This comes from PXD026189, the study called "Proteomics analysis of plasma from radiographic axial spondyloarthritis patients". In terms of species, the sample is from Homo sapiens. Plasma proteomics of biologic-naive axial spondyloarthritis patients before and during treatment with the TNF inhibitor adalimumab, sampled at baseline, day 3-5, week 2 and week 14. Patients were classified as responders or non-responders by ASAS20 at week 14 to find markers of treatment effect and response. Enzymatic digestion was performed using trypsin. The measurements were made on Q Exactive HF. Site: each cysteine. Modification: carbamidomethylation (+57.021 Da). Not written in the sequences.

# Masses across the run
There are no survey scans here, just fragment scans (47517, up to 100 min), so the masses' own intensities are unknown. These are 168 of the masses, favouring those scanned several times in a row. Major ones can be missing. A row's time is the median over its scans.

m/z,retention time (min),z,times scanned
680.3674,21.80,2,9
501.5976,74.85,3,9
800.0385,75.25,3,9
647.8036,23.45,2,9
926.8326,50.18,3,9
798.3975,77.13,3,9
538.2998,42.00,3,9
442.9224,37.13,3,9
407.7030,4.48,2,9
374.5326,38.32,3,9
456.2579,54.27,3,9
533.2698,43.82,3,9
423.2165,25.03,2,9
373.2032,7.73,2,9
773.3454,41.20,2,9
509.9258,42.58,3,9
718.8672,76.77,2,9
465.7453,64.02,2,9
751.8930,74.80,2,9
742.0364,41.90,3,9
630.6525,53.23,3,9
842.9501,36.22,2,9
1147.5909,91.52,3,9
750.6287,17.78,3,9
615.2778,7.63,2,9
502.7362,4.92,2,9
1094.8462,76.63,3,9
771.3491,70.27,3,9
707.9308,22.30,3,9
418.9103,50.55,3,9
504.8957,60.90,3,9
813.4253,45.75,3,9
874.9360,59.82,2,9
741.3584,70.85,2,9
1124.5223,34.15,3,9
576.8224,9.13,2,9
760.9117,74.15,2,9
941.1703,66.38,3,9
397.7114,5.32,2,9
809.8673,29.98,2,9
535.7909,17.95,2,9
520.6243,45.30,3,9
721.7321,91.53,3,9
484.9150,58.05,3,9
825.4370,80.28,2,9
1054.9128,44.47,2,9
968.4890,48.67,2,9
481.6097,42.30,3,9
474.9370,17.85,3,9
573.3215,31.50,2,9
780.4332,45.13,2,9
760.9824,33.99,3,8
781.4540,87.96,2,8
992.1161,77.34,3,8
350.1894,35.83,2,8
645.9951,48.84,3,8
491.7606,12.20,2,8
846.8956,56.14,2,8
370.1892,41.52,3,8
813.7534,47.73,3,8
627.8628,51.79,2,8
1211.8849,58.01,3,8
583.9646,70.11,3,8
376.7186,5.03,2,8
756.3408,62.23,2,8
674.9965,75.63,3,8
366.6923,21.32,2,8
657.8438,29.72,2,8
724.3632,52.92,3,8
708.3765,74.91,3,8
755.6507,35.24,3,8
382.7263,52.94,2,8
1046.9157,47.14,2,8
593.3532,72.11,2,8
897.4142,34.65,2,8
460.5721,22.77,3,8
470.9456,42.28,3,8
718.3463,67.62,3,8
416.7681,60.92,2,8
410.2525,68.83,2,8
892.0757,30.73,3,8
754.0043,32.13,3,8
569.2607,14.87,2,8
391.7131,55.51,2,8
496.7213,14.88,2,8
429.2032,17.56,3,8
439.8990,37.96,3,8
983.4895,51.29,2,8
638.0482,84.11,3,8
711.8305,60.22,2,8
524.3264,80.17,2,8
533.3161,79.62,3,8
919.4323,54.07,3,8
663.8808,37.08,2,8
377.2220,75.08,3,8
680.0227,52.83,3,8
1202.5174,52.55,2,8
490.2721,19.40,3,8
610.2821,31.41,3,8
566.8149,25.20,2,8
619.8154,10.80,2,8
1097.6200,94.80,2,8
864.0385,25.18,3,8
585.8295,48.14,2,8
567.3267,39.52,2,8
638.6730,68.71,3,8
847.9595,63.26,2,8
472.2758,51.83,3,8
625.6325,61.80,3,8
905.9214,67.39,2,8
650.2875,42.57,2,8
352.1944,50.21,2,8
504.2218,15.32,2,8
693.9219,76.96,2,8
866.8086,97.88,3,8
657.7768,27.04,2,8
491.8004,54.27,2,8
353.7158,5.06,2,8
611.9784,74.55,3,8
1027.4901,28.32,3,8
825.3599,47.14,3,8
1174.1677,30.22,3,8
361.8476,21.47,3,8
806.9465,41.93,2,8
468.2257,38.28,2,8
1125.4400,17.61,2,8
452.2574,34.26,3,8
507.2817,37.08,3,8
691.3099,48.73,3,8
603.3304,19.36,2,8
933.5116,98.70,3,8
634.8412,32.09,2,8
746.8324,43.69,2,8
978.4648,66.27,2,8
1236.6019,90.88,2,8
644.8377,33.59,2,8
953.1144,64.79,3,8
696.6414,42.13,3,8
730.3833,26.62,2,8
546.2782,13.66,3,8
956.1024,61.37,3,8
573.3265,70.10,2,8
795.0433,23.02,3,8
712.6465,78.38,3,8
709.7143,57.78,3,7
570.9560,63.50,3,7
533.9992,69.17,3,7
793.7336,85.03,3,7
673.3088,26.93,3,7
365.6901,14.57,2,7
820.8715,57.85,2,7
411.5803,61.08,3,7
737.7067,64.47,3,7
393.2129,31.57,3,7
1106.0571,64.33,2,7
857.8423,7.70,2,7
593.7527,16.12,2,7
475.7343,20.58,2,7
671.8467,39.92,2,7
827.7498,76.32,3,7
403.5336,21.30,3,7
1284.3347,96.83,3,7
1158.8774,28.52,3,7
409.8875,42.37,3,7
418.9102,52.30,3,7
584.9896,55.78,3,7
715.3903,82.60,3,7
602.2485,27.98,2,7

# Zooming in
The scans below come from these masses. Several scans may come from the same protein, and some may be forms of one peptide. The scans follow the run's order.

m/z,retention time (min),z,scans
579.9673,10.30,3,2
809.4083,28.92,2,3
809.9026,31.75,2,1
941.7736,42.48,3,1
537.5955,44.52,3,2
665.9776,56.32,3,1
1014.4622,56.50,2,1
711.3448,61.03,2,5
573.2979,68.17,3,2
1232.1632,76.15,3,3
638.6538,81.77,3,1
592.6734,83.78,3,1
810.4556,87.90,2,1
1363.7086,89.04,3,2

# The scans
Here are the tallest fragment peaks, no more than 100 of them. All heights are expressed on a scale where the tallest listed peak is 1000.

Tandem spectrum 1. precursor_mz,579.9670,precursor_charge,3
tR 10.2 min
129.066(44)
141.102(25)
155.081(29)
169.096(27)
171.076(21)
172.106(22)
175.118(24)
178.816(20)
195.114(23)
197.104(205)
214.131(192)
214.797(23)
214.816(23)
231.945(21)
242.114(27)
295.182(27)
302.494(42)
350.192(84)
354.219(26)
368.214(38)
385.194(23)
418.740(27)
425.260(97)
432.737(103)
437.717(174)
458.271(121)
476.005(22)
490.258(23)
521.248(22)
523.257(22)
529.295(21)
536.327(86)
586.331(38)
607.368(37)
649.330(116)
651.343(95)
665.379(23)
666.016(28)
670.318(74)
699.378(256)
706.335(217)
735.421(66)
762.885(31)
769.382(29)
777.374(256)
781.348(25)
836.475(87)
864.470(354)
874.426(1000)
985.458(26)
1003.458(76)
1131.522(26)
Identified fragments: 490.26 = y4, 706.34 = y6 +SE, 777.37 = y7 +A, 874.43 = y8 +P, 437.72 = y8++, 1003.46 = y9 +E, 1131.52 = y11 +GA, 762.89 = y15++, 214.13 = b2 +GR, 536.33 = b5 +PPK, 607.37 = b6 +A, 735.42 = b8 +GA, 368.21 = b8++, 864.47 = b9 +E, 432.74 = b9++, 985.46 = y9-H2O, 197.10 = b2-NH3, 295.18 = b6-H2O++, 836.48 = a9, 129.07 = internal-AG, 141.10 = internal-PA-CO, 169.10 = internal-PA, 195.11 = internal-PP, 670.32 = internal-PASERE
Possible peptides:
1. GRPPKAGAEPASEREVS [99%]
From: Isoform LMW of Kininogen-1 (KNG1, P01042-2) (or a close relative)

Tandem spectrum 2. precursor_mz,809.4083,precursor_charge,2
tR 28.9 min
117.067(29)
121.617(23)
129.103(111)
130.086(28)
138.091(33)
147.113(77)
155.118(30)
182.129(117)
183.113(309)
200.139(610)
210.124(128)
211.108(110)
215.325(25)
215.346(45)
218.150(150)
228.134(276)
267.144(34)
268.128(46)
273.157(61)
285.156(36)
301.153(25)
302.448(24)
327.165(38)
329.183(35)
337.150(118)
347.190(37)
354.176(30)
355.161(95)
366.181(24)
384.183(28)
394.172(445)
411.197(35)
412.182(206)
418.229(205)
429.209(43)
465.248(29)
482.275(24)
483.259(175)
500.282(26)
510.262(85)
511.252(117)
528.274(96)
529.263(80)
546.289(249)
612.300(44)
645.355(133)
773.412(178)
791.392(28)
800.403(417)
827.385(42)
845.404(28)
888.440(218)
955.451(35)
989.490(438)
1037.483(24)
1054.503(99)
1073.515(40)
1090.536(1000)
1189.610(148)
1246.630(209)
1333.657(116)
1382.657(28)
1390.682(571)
Identified fragments: 147.11 = y1 +K, 218.15 = y2 +A, 347.19 = y3 +E, 418.23 = y4 +A, 546.29 = y5 +Q, 645.36 = y6 +V, 773.41 = y7 +Q, 888.44 = y8 +D, 989.49 = y9 +T, 1090.54 = y10 +T, 1189.61 = y11 +V, 1246.63 = y12 +G, 1333.66 = y13 +S, 1390.68 = y14 +G, 228.13 = b2 +QV, 285.16 = b3 +G, 429.21 = b5 +SG, 528.27 = b6 +V, 845.40 = b9 +TTD, 129.10 = y1-H2O, 130.09 = y1-NH3, 329.18 = y3-H2O, 529.26 = y5-NH3, 1073.52 = y10-NH3, 210.12 = b2-H2O, 211.11 = b2-NH3, 267.14 = b3-H2O, 268.13 = b3-NH3, 354.18 = b4-H2O, 355.16 = b4-NH3, 411.20 = b5-H2O, 412.18 = b5-NH3, 510.26 = b6-H2O, 511.25 = b6-NH3, 612.30 = b7-NH3, 827.39 = b9-H2O, 955.45 = b10-H2O, 1382.66 = b14-H2O, 200.14 = a2, 500.28 = a6, 800.40 = parent-H2O++, 301.15 = internal-VGSG
Possible peptides:
1. QVGSGVTTDQVQAEAK [99%]
From: Immunoglobulin heavy constant mu (IGHM, P01871) (or a close relative)

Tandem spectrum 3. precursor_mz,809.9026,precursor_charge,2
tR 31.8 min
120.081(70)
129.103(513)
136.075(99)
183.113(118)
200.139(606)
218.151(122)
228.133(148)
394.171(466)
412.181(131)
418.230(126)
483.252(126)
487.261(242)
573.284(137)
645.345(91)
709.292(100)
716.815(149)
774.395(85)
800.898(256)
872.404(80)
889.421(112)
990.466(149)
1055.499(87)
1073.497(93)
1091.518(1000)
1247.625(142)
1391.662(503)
Relative to scan 2, this peptide measures about 0.99 Da heavier. The peaks in common include scan 2's b2, y2, y4 and y6. Shifted by that mass: scan 2's y7 to 774.40, y8 to 889.42, y9 to 990.47, y10 to 1091.52, y12 to 1247.63.
Identified fragments: 218.15 = y2 +AK, 418.23 = y4 +AE, 645.35 = y6 +VQ, 774.40 = y7 +Q[Deamidated], 889.42 = y8 +D, 990.47 = y9 +T, 1091.52 = y10 +T, 1247.63 = y12 +GV, 1391.66 = y14 +GS, 228.13 = b2 +QV, 1073.50 = b11, 129.10 = y1-H2O, 872.40 = y8-NH3, 412.18 = b5-NH3, 1055.50 = b11-H2O, 200.14 = a2, 800.90 = parent-H2O++
Possible peptides:
1. QVGSGVTTDQ[Deamidated]VQAEAK [60%]
2. QVGSGVTTDQVQ[Deamidated]AEAK [40%]
The doubt is over which residue is modified.
From: Immunoglobulin heavy constant mu (IGHM, P01871) (or a close relative)

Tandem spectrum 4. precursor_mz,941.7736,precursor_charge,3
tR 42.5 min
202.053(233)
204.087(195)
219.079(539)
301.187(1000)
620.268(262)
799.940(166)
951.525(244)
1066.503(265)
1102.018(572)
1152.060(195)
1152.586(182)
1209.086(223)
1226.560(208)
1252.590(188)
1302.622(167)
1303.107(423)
Identified fragments: 301.19 = y3 +PGK, 951.53 = y8, 1066.50 = y18++, 1102.02 = y19++ +A, 1302.62 = y23++, 219.08 = b2 +AM[Oxidation], 620.27 = b6
Possible peptides:
1. AM[Oxidation]TSNVASVQCDNSDKFPVYKYPGK picked at isotope +1 [35%]
2. AM[Oxidation]TSN[Deamidated]VASVQCDNSDKFPVYKYPGK [10%]
Deamidation and a 13C precursor both add about 1 Da.
From: Platelet glycoprotein Ib alpha chain (GP1BA, P07359), if the peptide is right

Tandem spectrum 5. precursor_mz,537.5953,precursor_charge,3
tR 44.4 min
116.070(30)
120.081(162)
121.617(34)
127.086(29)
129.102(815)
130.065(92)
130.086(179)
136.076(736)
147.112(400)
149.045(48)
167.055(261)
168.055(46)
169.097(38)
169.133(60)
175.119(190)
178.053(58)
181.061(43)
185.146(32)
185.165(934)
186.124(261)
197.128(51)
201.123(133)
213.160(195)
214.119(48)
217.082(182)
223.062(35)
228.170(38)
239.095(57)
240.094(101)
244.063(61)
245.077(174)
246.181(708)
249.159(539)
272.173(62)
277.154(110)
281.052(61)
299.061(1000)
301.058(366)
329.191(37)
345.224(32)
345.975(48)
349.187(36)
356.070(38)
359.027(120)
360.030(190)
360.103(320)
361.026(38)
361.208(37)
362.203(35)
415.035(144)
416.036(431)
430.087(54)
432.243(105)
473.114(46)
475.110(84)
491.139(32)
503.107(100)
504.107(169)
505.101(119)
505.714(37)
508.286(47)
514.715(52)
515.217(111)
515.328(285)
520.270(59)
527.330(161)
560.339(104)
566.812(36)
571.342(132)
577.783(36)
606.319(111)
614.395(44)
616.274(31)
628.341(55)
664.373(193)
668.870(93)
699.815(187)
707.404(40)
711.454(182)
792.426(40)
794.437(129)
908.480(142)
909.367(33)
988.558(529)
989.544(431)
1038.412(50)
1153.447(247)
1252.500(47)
Identified fragments: 147.11 = y1 +K, 246.18 = y2 +V, 361.21 = y3 +D, 432.24 = y4 +A, 560.34 = y5 +K, 707.40 = y6 +F, 794.44 = y7 +S, 908.48 = y8 +N, 520.27 = y9++ +M, 577.78 = y10++ +D, 699.82 = y12++ +DE, 213.16 = b2 +LV, 129.10 = y1-H2O, 130.09 = y1-NH3, 228.17 = y2-H2O, 185.17 = a2, 360.10 = internal-DED, 120.08 = immonium F
Possible peptides:
1. LVDEDMNSFKADVK [99%]
From: Inter-alpha-trypsin inhibitor heavy chain H3 (ITIH3, Q06033)

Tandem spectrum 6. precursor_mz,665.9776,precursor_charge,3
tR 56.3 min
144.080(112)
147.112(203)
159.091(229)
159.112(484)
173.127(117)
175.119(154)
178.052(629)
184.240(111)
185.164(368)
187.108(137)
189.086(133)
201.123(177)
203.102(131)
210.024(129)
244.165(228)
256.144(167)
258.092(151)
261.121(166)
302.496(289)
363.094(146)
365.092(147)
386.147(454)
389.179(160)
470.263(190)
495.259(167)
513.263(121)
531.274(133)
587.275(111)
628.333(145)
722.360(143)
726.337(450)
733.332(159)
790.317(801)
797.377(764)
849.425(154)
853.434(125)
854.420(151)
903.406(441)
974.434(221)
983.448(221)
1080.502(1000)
Identified fragments: 175.12 = y1 +R, 726.34 = y6, 797.38 = y7 +A, 983.45 = y8 +W, 1080.50 = y9 +P, 733.33 = y12++ +PCQ, 203.10 = b2 +TT, 531.27 = b6, 628.33 = b7 +P, 513.26 = b6-H2O, 386.15 = internal-PCQ, 159.09 = immonium W
Possible peptides:
1. TTLSGAPCQPWASEATYR [90%]
From: Coagulation factor XII (F12, P00748)

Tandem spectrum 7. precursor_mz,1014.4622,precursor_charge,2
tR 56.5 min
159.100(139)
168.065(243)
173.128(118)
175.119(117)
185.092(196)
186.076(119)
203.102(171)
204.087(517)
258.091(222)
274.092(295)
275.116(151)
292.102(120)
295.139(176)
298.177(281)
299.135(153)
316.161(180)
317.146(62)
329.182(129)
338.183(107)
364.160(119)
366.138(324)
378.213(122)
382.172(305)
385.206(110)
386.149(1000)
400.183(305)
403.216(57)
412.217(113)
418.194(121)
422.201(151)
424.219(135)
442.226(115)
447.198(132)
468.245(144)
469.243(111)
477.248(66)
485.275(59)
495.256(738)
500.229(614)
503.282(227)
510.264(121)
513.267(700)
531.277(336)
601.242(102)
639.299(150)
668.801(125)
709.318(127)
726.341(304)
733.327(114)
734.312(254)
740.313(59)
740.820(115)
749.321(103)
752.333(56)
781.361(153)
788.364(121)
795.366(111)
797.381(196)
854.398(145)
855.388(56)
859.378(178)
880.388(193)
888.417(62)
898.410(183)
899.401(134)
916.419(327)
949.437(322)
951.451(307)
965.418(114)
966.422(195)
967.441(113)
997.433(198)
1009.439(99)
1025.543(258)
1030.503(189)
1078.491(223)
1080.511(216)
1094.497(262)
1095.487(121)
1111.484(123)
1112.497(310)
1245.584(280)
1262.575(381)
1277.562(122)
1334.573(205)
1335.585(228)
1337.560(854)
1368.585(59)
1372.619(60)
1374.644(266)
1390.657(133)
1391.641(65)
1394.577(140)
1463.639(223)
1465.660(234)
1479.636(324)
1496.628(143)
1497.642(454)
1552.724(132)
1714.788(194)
Against scan 6, this peptide measures about 32.00 Da heavier. Recurring here: scan 6's b2, b6, y1, y6 and y7. Moved by the same mass, divided by the ion's charge: scan 6's y9 to 1112.50, y12++ to 749.32.
Identified fragments: 175.12 = y1 +R, 338.18 = y2 +Y, 510.26 = y4 +AT, 639.30 = y5 +E, 726.34 = y6 +S, 797.38 = y7 +A, 1112.50 = y9 +PW[Dioxidation], 1497.64 = y12 +PCQ, 749.32 = y12++, 203.10 = b2 +TT, 403.22 = b4 +LS, 531.28 = b6 +GA, 788.36 = b8 +PC, 916.42 = b9 +Q, 422.20 = y3-NH3, 709.32 = y6-NH3, 997.43 = y8-H2O, 1094.50 = y9-H2O, 1095.49 = y9-NH3, 1479.64 = y12-H2O, 740.31 = y12-H2O++, 740.82 = y12-NH3++, 185.09 = b2-H2O, 298.18 = b3-H2O, 385.21 = b4-H2O, 442.23 = b5-H2O, 513.27 = b6-H2O, 898.41 = b9-H2O, 899.40 = b9-NH3, 503.28 = a6, 888.42 = a9, 329.18 = internal-LSGA, 386.15 = internal-PCQ
Possible peptides:
1. TTLSGAPCQPW[Dioxidation]ASEATYR [90%]
From: Coagulation factor XII (F12, P00748)

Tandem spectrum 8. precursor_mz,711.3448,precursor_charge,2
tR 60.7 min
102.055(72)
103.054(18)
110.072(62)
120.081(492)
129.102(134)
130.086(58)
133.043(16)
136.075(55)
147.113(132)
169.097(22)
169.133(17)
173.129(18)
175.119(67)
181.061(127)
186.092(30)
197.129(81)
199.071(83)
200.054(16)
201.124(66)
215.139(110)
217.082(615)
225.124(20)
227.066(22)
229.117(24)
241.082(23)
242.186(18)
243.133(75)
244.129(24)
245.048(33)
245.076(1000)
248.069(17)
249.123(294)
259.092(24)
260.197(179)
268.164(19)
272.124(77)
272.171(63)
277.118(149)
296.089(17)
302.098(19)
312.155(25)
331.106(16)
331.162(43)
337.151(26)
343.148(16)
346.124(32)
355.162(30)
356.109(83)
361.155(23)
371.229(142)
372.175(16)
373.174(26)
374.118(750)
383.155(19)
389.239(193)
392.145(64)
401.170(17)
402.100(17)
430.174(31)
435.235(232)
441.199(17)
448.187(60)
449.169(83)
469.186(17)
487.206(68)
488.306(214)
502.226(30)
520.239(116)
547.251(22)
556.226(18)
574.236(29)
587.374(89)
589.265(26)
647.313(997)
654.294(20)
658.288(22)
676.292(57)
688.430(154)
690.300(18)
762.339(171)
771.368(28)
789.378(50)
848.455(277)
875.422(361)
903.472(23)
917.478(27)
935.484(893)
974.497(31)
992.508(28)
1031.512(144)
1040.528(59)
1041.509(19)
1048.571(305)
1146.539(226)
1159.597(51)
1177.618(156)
Identified fragments: 147.11 = y1 +K, 260.20 = y2 +L, 389.24 = y3 +E, 488.31 = y4 +V, 587.37 = y5 +V, 688.43 = y6 +T, 848.46 = y7 +C, 935.48 = y8 +S, 1048.57 = y9 +L, 1177.62 = y10 +E, 245.08 = b2 +DE, 374.12 = b3 +E, 487.21 = b4 +L, 574.24 = b5 +S, 129.10 = y1-H2O, 130.09 = y1-NH3, 242.19 = y2-H2O, 371.23 = y3-H2O, 917.48 = y8-H2O, 1159.60 = y10-H2O, 227.07 = b2-H2O, 356.11 = b3-H2O, 556.23 = b5-H2O, 217.08 = a2, 346.12 = a3, 173.13 = internal-LS-CO, 201.12 = internal-LS, 215.14 = internal-EL-CO, 225.12 = internal-EL-H2O, 229.12 = internal-VE, 241.08 = internal-EE-H2O, 243.13 = internal-EL, 248.07 = internal-SC, 259.09 = internal-EE, 361.16 = internal-LSC, 372.18 = internal-EEL, 448.19 = internal-SCTV, 102.06 = immonium E, 133.04 = immonium C(cam)
Possible peptides:
1. DEELSCTVVELK [99%]
From: Alpha-1-antichymotrypsin (SERPINA3, P01011)
Looks chimeric with: FEDGVLDPDYPR [z=2] - 175.12 = y1, 272.17 = y2, 277.12 = b2, 392.15 = b3, 435.24 = y3, 449.17 = b4, 647.31 = y5, 762.34 = y6, 875.42 = y7, 974.50 = y8, 1031.51 = y9, 1146.54 = y10

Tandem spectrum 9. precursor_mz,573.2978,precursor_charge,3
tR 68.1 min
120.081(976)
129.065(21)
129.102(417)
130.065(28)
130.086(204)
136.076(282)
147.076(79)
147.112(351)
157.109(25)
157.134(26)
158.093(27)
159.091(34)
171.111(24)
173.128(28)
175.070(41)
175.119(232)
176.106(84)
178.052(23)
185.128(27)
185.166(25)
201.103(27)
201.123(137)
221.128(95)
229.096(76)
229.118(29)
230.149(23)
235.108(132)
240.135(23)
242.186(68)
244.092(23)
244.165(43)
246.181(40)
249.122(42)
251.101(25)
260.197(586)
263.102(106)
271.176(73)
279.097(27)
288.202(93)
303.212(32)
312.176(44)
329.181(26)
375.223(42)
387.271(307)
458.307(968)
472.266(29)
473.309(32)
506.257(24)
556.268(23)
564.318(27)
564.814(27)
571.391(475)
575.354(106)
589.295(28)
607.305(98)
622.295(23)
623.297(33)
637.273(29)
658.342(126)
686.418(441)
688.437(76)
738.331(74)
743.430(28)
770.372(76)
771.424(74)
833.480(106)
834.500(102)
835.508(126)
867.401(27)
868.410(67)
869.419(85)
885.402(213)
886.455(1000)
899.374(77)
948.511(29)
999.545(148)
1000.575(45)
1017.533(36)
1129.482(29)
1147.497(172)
Identified fragments: 175.12 = y1 +R, 288.20 = y2 +L, 387.27 = y3 +V, 458.31 = y4 +A, 571.39 = y5 +I, 686.42 = y6 +D, 833.48 = y7 +F, 948.51 = y8 +D, 249.12 = b2 +FT, 506.26 = b4 +KE, 607.31 = b5 +T, 770.37 = b6 +Y, 885.40 = b7 +D, 1147.50 = b9 +FD, 157.11 = y1-H2O, 158.09 = y1-NH3, 271.18 = y2-NH3, 589.30 = b5-H2O, 867.40 = b7-H2O, 1129.48 = b9-H2O, 221.13 = a2, 157.13 = internal-IA-CO, 171.11 = internal-AV, 185.13 = internal-IA, 201.12 = internal-DI-CO, 229.12 = internal-DI, 230.15 = internal-TK, 235.11 = internal-DF-CO, 251.10 = internal-YD-CO, 263.10 = internal-DF, 279.10 = internal-YD, 120.08 = immonium F, 136.08 = immonium Y
Possible peptides:
1. FTKETYDFDIAVLR [99%]
From: Coagulation factor X (F10, P00742)

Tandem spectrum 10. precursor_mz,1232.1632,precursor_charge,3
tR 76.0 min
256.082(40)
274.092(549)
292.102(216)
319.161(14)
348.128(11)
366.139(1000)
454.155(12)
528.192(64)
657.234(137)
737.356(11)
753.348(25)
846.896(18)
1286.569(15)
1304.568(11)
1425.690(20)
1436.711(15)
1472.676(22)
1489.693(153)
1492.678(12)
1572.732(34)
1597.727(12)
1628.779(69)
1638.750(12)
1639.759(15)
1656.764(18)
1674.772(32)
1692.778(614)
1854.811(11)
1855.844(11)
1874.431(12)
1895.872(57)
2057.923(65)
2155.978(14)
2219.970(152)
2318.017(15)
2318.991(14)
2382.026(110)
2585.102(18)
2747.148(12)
Identified fragments: no assignments
Possible peptides: none found

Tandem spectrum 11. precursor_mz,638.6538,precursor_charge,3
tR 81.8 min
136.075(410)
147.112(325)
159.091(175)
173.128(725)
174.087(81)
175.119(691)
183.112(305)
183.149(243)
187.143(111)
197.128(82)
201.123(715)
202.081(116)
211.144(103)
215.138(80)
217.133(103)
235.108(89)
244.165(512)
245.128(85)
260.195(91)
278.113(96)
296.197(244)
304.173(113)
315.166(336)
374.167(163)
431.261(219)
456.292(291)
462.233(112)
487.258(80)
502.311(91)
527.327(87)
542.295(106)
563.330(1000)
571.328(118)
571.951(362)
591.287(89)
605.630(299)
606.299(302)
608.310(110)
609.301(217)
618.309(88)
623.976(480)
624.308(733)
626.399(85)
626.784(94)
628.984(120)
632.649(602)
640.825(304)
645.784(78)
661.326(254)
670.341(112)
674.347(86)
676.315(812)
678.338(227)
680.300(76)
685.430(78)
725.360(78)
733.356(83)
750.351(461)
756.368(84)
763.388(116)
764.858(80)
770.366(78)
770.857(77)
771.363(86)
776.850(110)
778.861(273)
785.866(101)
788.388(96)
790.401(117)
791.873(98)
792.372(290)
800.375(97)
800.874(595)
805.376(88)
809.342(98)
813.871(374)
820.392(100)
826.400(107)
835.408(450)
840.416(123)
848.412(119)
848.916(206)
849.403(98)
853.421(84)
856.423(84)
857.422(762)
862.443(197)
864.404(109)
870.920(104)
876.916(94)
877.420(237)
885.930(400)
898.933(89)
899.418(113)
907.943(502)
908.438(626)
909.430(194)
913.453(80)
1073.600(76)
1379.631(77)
Identified fragments: 175.12 = y1 +R, 563.33 = y4 +FQL, 670.34 = y12++, 750.35 = y13++ +C, 800.87 = y14++ +T, 857.42 = y15++ +L, 571.95 = y15+++, 907.94 = y16++ +T, 605.63 = y16+++, 201.12 = b2 +VT, 674.35 = b6, 661.33 = y12-H2O++, 791.87 = y14-H2O++, 792.37 = y14-NH3++, 848.41 = y15-H2O++, 898.93 = y16-H2O++, 899.42 = y16-NH3++, 183.11 = b2-H2O, 296.20 = b3-H2O, 173.13 = a2, 632.65 = parent-H2O+++, 848.92 = y15-H2O++ 13C, 908.44 = y16++ 13C
Possible peptides:
1. VTLTCVAPLSGVDFQLR with a calcium ion in place of two protons (+37.947 Da) (unlocalised) [90%]
From: Alpha-1B-glycoprotein (A1BG, P04217)

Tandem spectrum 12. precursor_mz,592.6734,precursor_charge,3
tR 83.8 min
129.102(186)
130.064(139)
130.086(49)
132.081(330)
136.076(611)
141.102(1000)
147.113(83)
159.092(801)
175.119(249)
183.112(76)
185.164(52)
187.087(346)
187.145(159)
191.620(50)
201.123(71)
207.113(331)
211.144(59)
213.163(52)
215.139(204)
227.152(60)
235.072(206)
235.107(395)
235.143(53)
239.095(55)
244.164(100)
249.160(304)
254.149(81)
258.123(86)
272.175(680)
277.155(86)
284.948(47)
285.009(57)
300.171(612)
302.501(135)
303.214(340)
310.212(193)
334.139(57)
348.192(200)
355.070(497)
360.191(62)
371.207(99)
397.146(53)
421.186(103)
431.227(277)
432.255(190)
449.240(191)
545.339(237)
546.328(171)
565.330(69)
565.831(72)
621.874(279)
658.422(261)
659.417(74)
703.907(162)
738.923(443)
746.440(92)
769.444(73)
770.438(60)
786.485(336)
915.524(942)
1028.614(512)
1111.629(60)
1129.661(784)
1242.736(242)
Identified fragments: 175.12 = y1 +R, 303.21 = y2 +K, 432.26 = y3 +E, 545.34 = y4 +L, 658.42 = y5 +L, 786.49 = y6 +Q, 915.52 = y7 +E, 1028.61 = y8 +I, 1129.66 = y9 +T, 565.33 = y9++, 1242.74 = y10 +L, 621.87 = y10++, 738.92 = y12++ +AY, 300.17 = b2 +LW, 371.21 = b3 +A, 769.44 = y6-NH3, 1111.63 = y9-H2O, 272.18 = a2, 187.15 = internal-LT-CO, 207.11 = internal-AY-CO, 215.14 = internal-LT, 235.11 = internal-AY, 249.16 = internal-YL-CO, 258.12 = internal-WA, 277.16 = internal-YL, 348.19 = internal-AYL, 421.19 = internal-WAY, 449.24 = internal-AYLT, 136.08 = immonium Y, 159.09 = immonium W, 565.83 = y9++ 13C
Possible peptides:
1. LWAYLTIEQLLEKR [99%]
From: Inter-alpha-trypsin inhibitor heavy chain H3 (ITIH3, Q06033)

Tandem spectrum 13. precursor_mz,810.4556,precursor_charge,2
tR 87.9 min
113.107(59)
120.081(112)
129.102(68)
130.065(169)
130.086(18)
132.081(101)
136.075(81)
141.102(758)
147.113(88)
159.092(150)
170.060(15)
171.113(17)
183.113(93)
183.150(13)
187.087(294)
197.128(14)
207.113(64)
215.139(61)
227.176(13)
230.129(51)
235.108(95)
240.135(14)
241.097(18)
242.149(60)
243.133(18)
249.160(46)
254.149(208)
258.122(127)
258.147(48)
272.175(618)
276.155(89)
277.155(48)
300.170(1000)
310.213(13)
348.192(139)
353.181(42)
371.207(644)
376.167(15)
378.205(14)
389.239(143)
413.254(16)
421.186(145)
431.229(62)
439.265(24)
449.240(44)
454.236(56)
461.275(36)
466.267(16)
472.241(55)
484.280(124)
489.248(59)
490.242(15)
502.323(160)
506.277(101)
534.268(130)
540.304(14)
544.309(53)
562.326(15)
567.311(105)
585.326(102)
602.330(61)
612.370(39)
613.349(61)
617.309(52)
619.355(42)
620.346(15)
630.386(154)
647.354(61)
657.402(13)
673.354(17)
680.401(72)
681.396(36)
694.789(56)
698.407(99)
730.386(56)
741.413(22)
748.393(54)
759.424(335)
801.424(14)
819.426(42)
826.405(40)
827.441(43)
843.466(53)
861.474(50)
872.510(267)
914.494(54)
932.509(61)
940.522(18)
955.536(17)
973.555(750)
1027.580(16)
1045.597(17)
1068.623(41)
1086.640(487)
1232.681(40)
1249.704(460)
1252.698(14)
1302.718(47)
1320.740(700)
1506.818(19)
Against scan 12, the neutral mass is about 156.10 Da lighter. The peaks in common include that scan's b2 and b3. Shifted by that mass: that scan's y2 to 147.11 (y1 here), y3 to 276.16 (y2 here), y4 to 389.24 (y3 here), y5 to 502.32 (y4 here), y6 to 630.39 (y5 here).
Identified fragments: 147.11 = y1 +K, 276.16 = y2 +E, 389.24 = y3 +L, 502.32 = y4 +L, 630.39 = y5 +Q, 759.42 = y6 +E, 872.51 = y7 +I, 973.56 = y8 +T, 1086.64 = y9 +L, 1249.70 = y10 +Y, 1320.74 = y11 +A, 1506.82 = y12 +W, 300.17 = b2 +LW, 371.21 = b3 +A, 534.27 = b4 +Y, 647.35 = b5 +L, 129.10 = y1-H2O, 130.09 = y1-NH3, 258.15 = y2-H2O, 612.37 = y5-H2O, 613.35 = y5-NH3, 741.41 = y6-H2O, 955.54 = y8-H2O, 1068.62 = y9-H2O, 1232.68 = y10-NH3, 1302.72 = y11-H2O, 730.39 = b6-H2O, 272.18 = a2, 506.28 = a4, 619.36 = a5, 197.13 = internal-LT-H2O, 207.11 = internal-AY-CO, 215.14 = internal-LT, 227.18 = internal-LL, 230.13 = internal-WA-CO, 235.11 = internal-AY, 242.15 = internal-QL, 243.13 = internal-IE, 249.16 = internal-YL-CO, 258.12 = internal-WA, 277.16 = internal-YL, 348.19 = internal-AYL, 378.21 = internal-YLT, 421.19 = internal-WAY, 449.24 = internal-AYLT, 472.24 = internal-TIEQ, 136.08 = immonium Y, 159.09 = immonium W
Possible peptides:
1. LWAYLTIEQLLEK [99%]
From: Inter-alpha-trypsin inhibitor heavy chain H3 (ITIH3, Q06033)

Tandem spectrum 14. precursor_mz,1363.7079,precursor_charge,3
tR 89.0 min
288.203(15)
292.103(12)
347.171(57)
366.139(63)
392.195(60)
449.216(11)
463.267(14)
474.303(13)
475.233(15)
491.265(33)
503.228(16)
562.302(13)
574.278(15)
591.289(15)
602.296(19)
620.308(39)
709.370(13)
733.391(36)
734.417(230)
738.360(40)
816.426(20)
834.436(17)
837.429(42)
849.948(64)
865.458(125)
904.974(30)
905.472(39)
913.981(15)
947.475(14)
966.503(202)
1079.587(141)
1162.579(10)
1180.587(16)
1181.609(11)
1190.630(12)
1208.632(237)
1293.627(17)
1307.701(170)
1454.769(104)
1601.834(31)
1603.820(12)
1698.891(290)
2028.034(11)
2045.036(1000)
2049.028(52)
Identified fragments: no assignments
Possible peptides: no confident match

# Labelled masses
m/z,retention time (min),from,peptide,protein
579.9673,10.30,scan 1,GRPPKAGAEPASEREVS,KNG1 (or a close relative)
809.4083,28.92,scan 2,QVGSGVTTDQVQAEAK,IGHM (or a close relative)
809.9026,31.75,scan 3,QVGSGVTTDQ[Deamidated]VQAEAK (site uncertain),IGHM (or a close relative)
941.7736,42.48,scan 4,AM[Oxidation]TSNVASVQCDNSDKFPVYKYPGK picked at isotope +1 (only a guess),"GP1BA, if the peptide is right"
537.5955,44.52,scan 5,LVDEDMNSFKADVK,ITIH3
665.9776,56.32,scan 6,TTLSGAPCQPWASEATYR,F12
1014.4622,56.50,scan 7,TTLSGAPCQPW[Dioxidation]ASEATYR,F12
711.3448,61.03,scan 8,DEELSCTVVELK,SERPINA3
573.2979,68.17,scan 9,FTKETYDFDIAVLR,F10
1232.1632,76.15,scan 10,no label,-
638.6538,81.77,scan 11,"VTLTCVAPLSGVDFQLR plus a calcium ion in place of two protons (+37.947 Da), site not determined",A1BG
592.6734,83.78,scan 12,LWAYLTIEQLLEKR,ITIH3
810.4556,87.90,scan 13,LWAYLTIEQLLEK,ITIH3
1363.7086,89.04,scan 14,no label,-

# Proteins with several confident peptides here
- Scans 5, 12 and 13: 3 peptides of Inter-alpha-trypsin inhibitor heavy chain H3 (ITIH3, Q06033). These scans cover residues 507-520 and 557-570 of its 890 residues.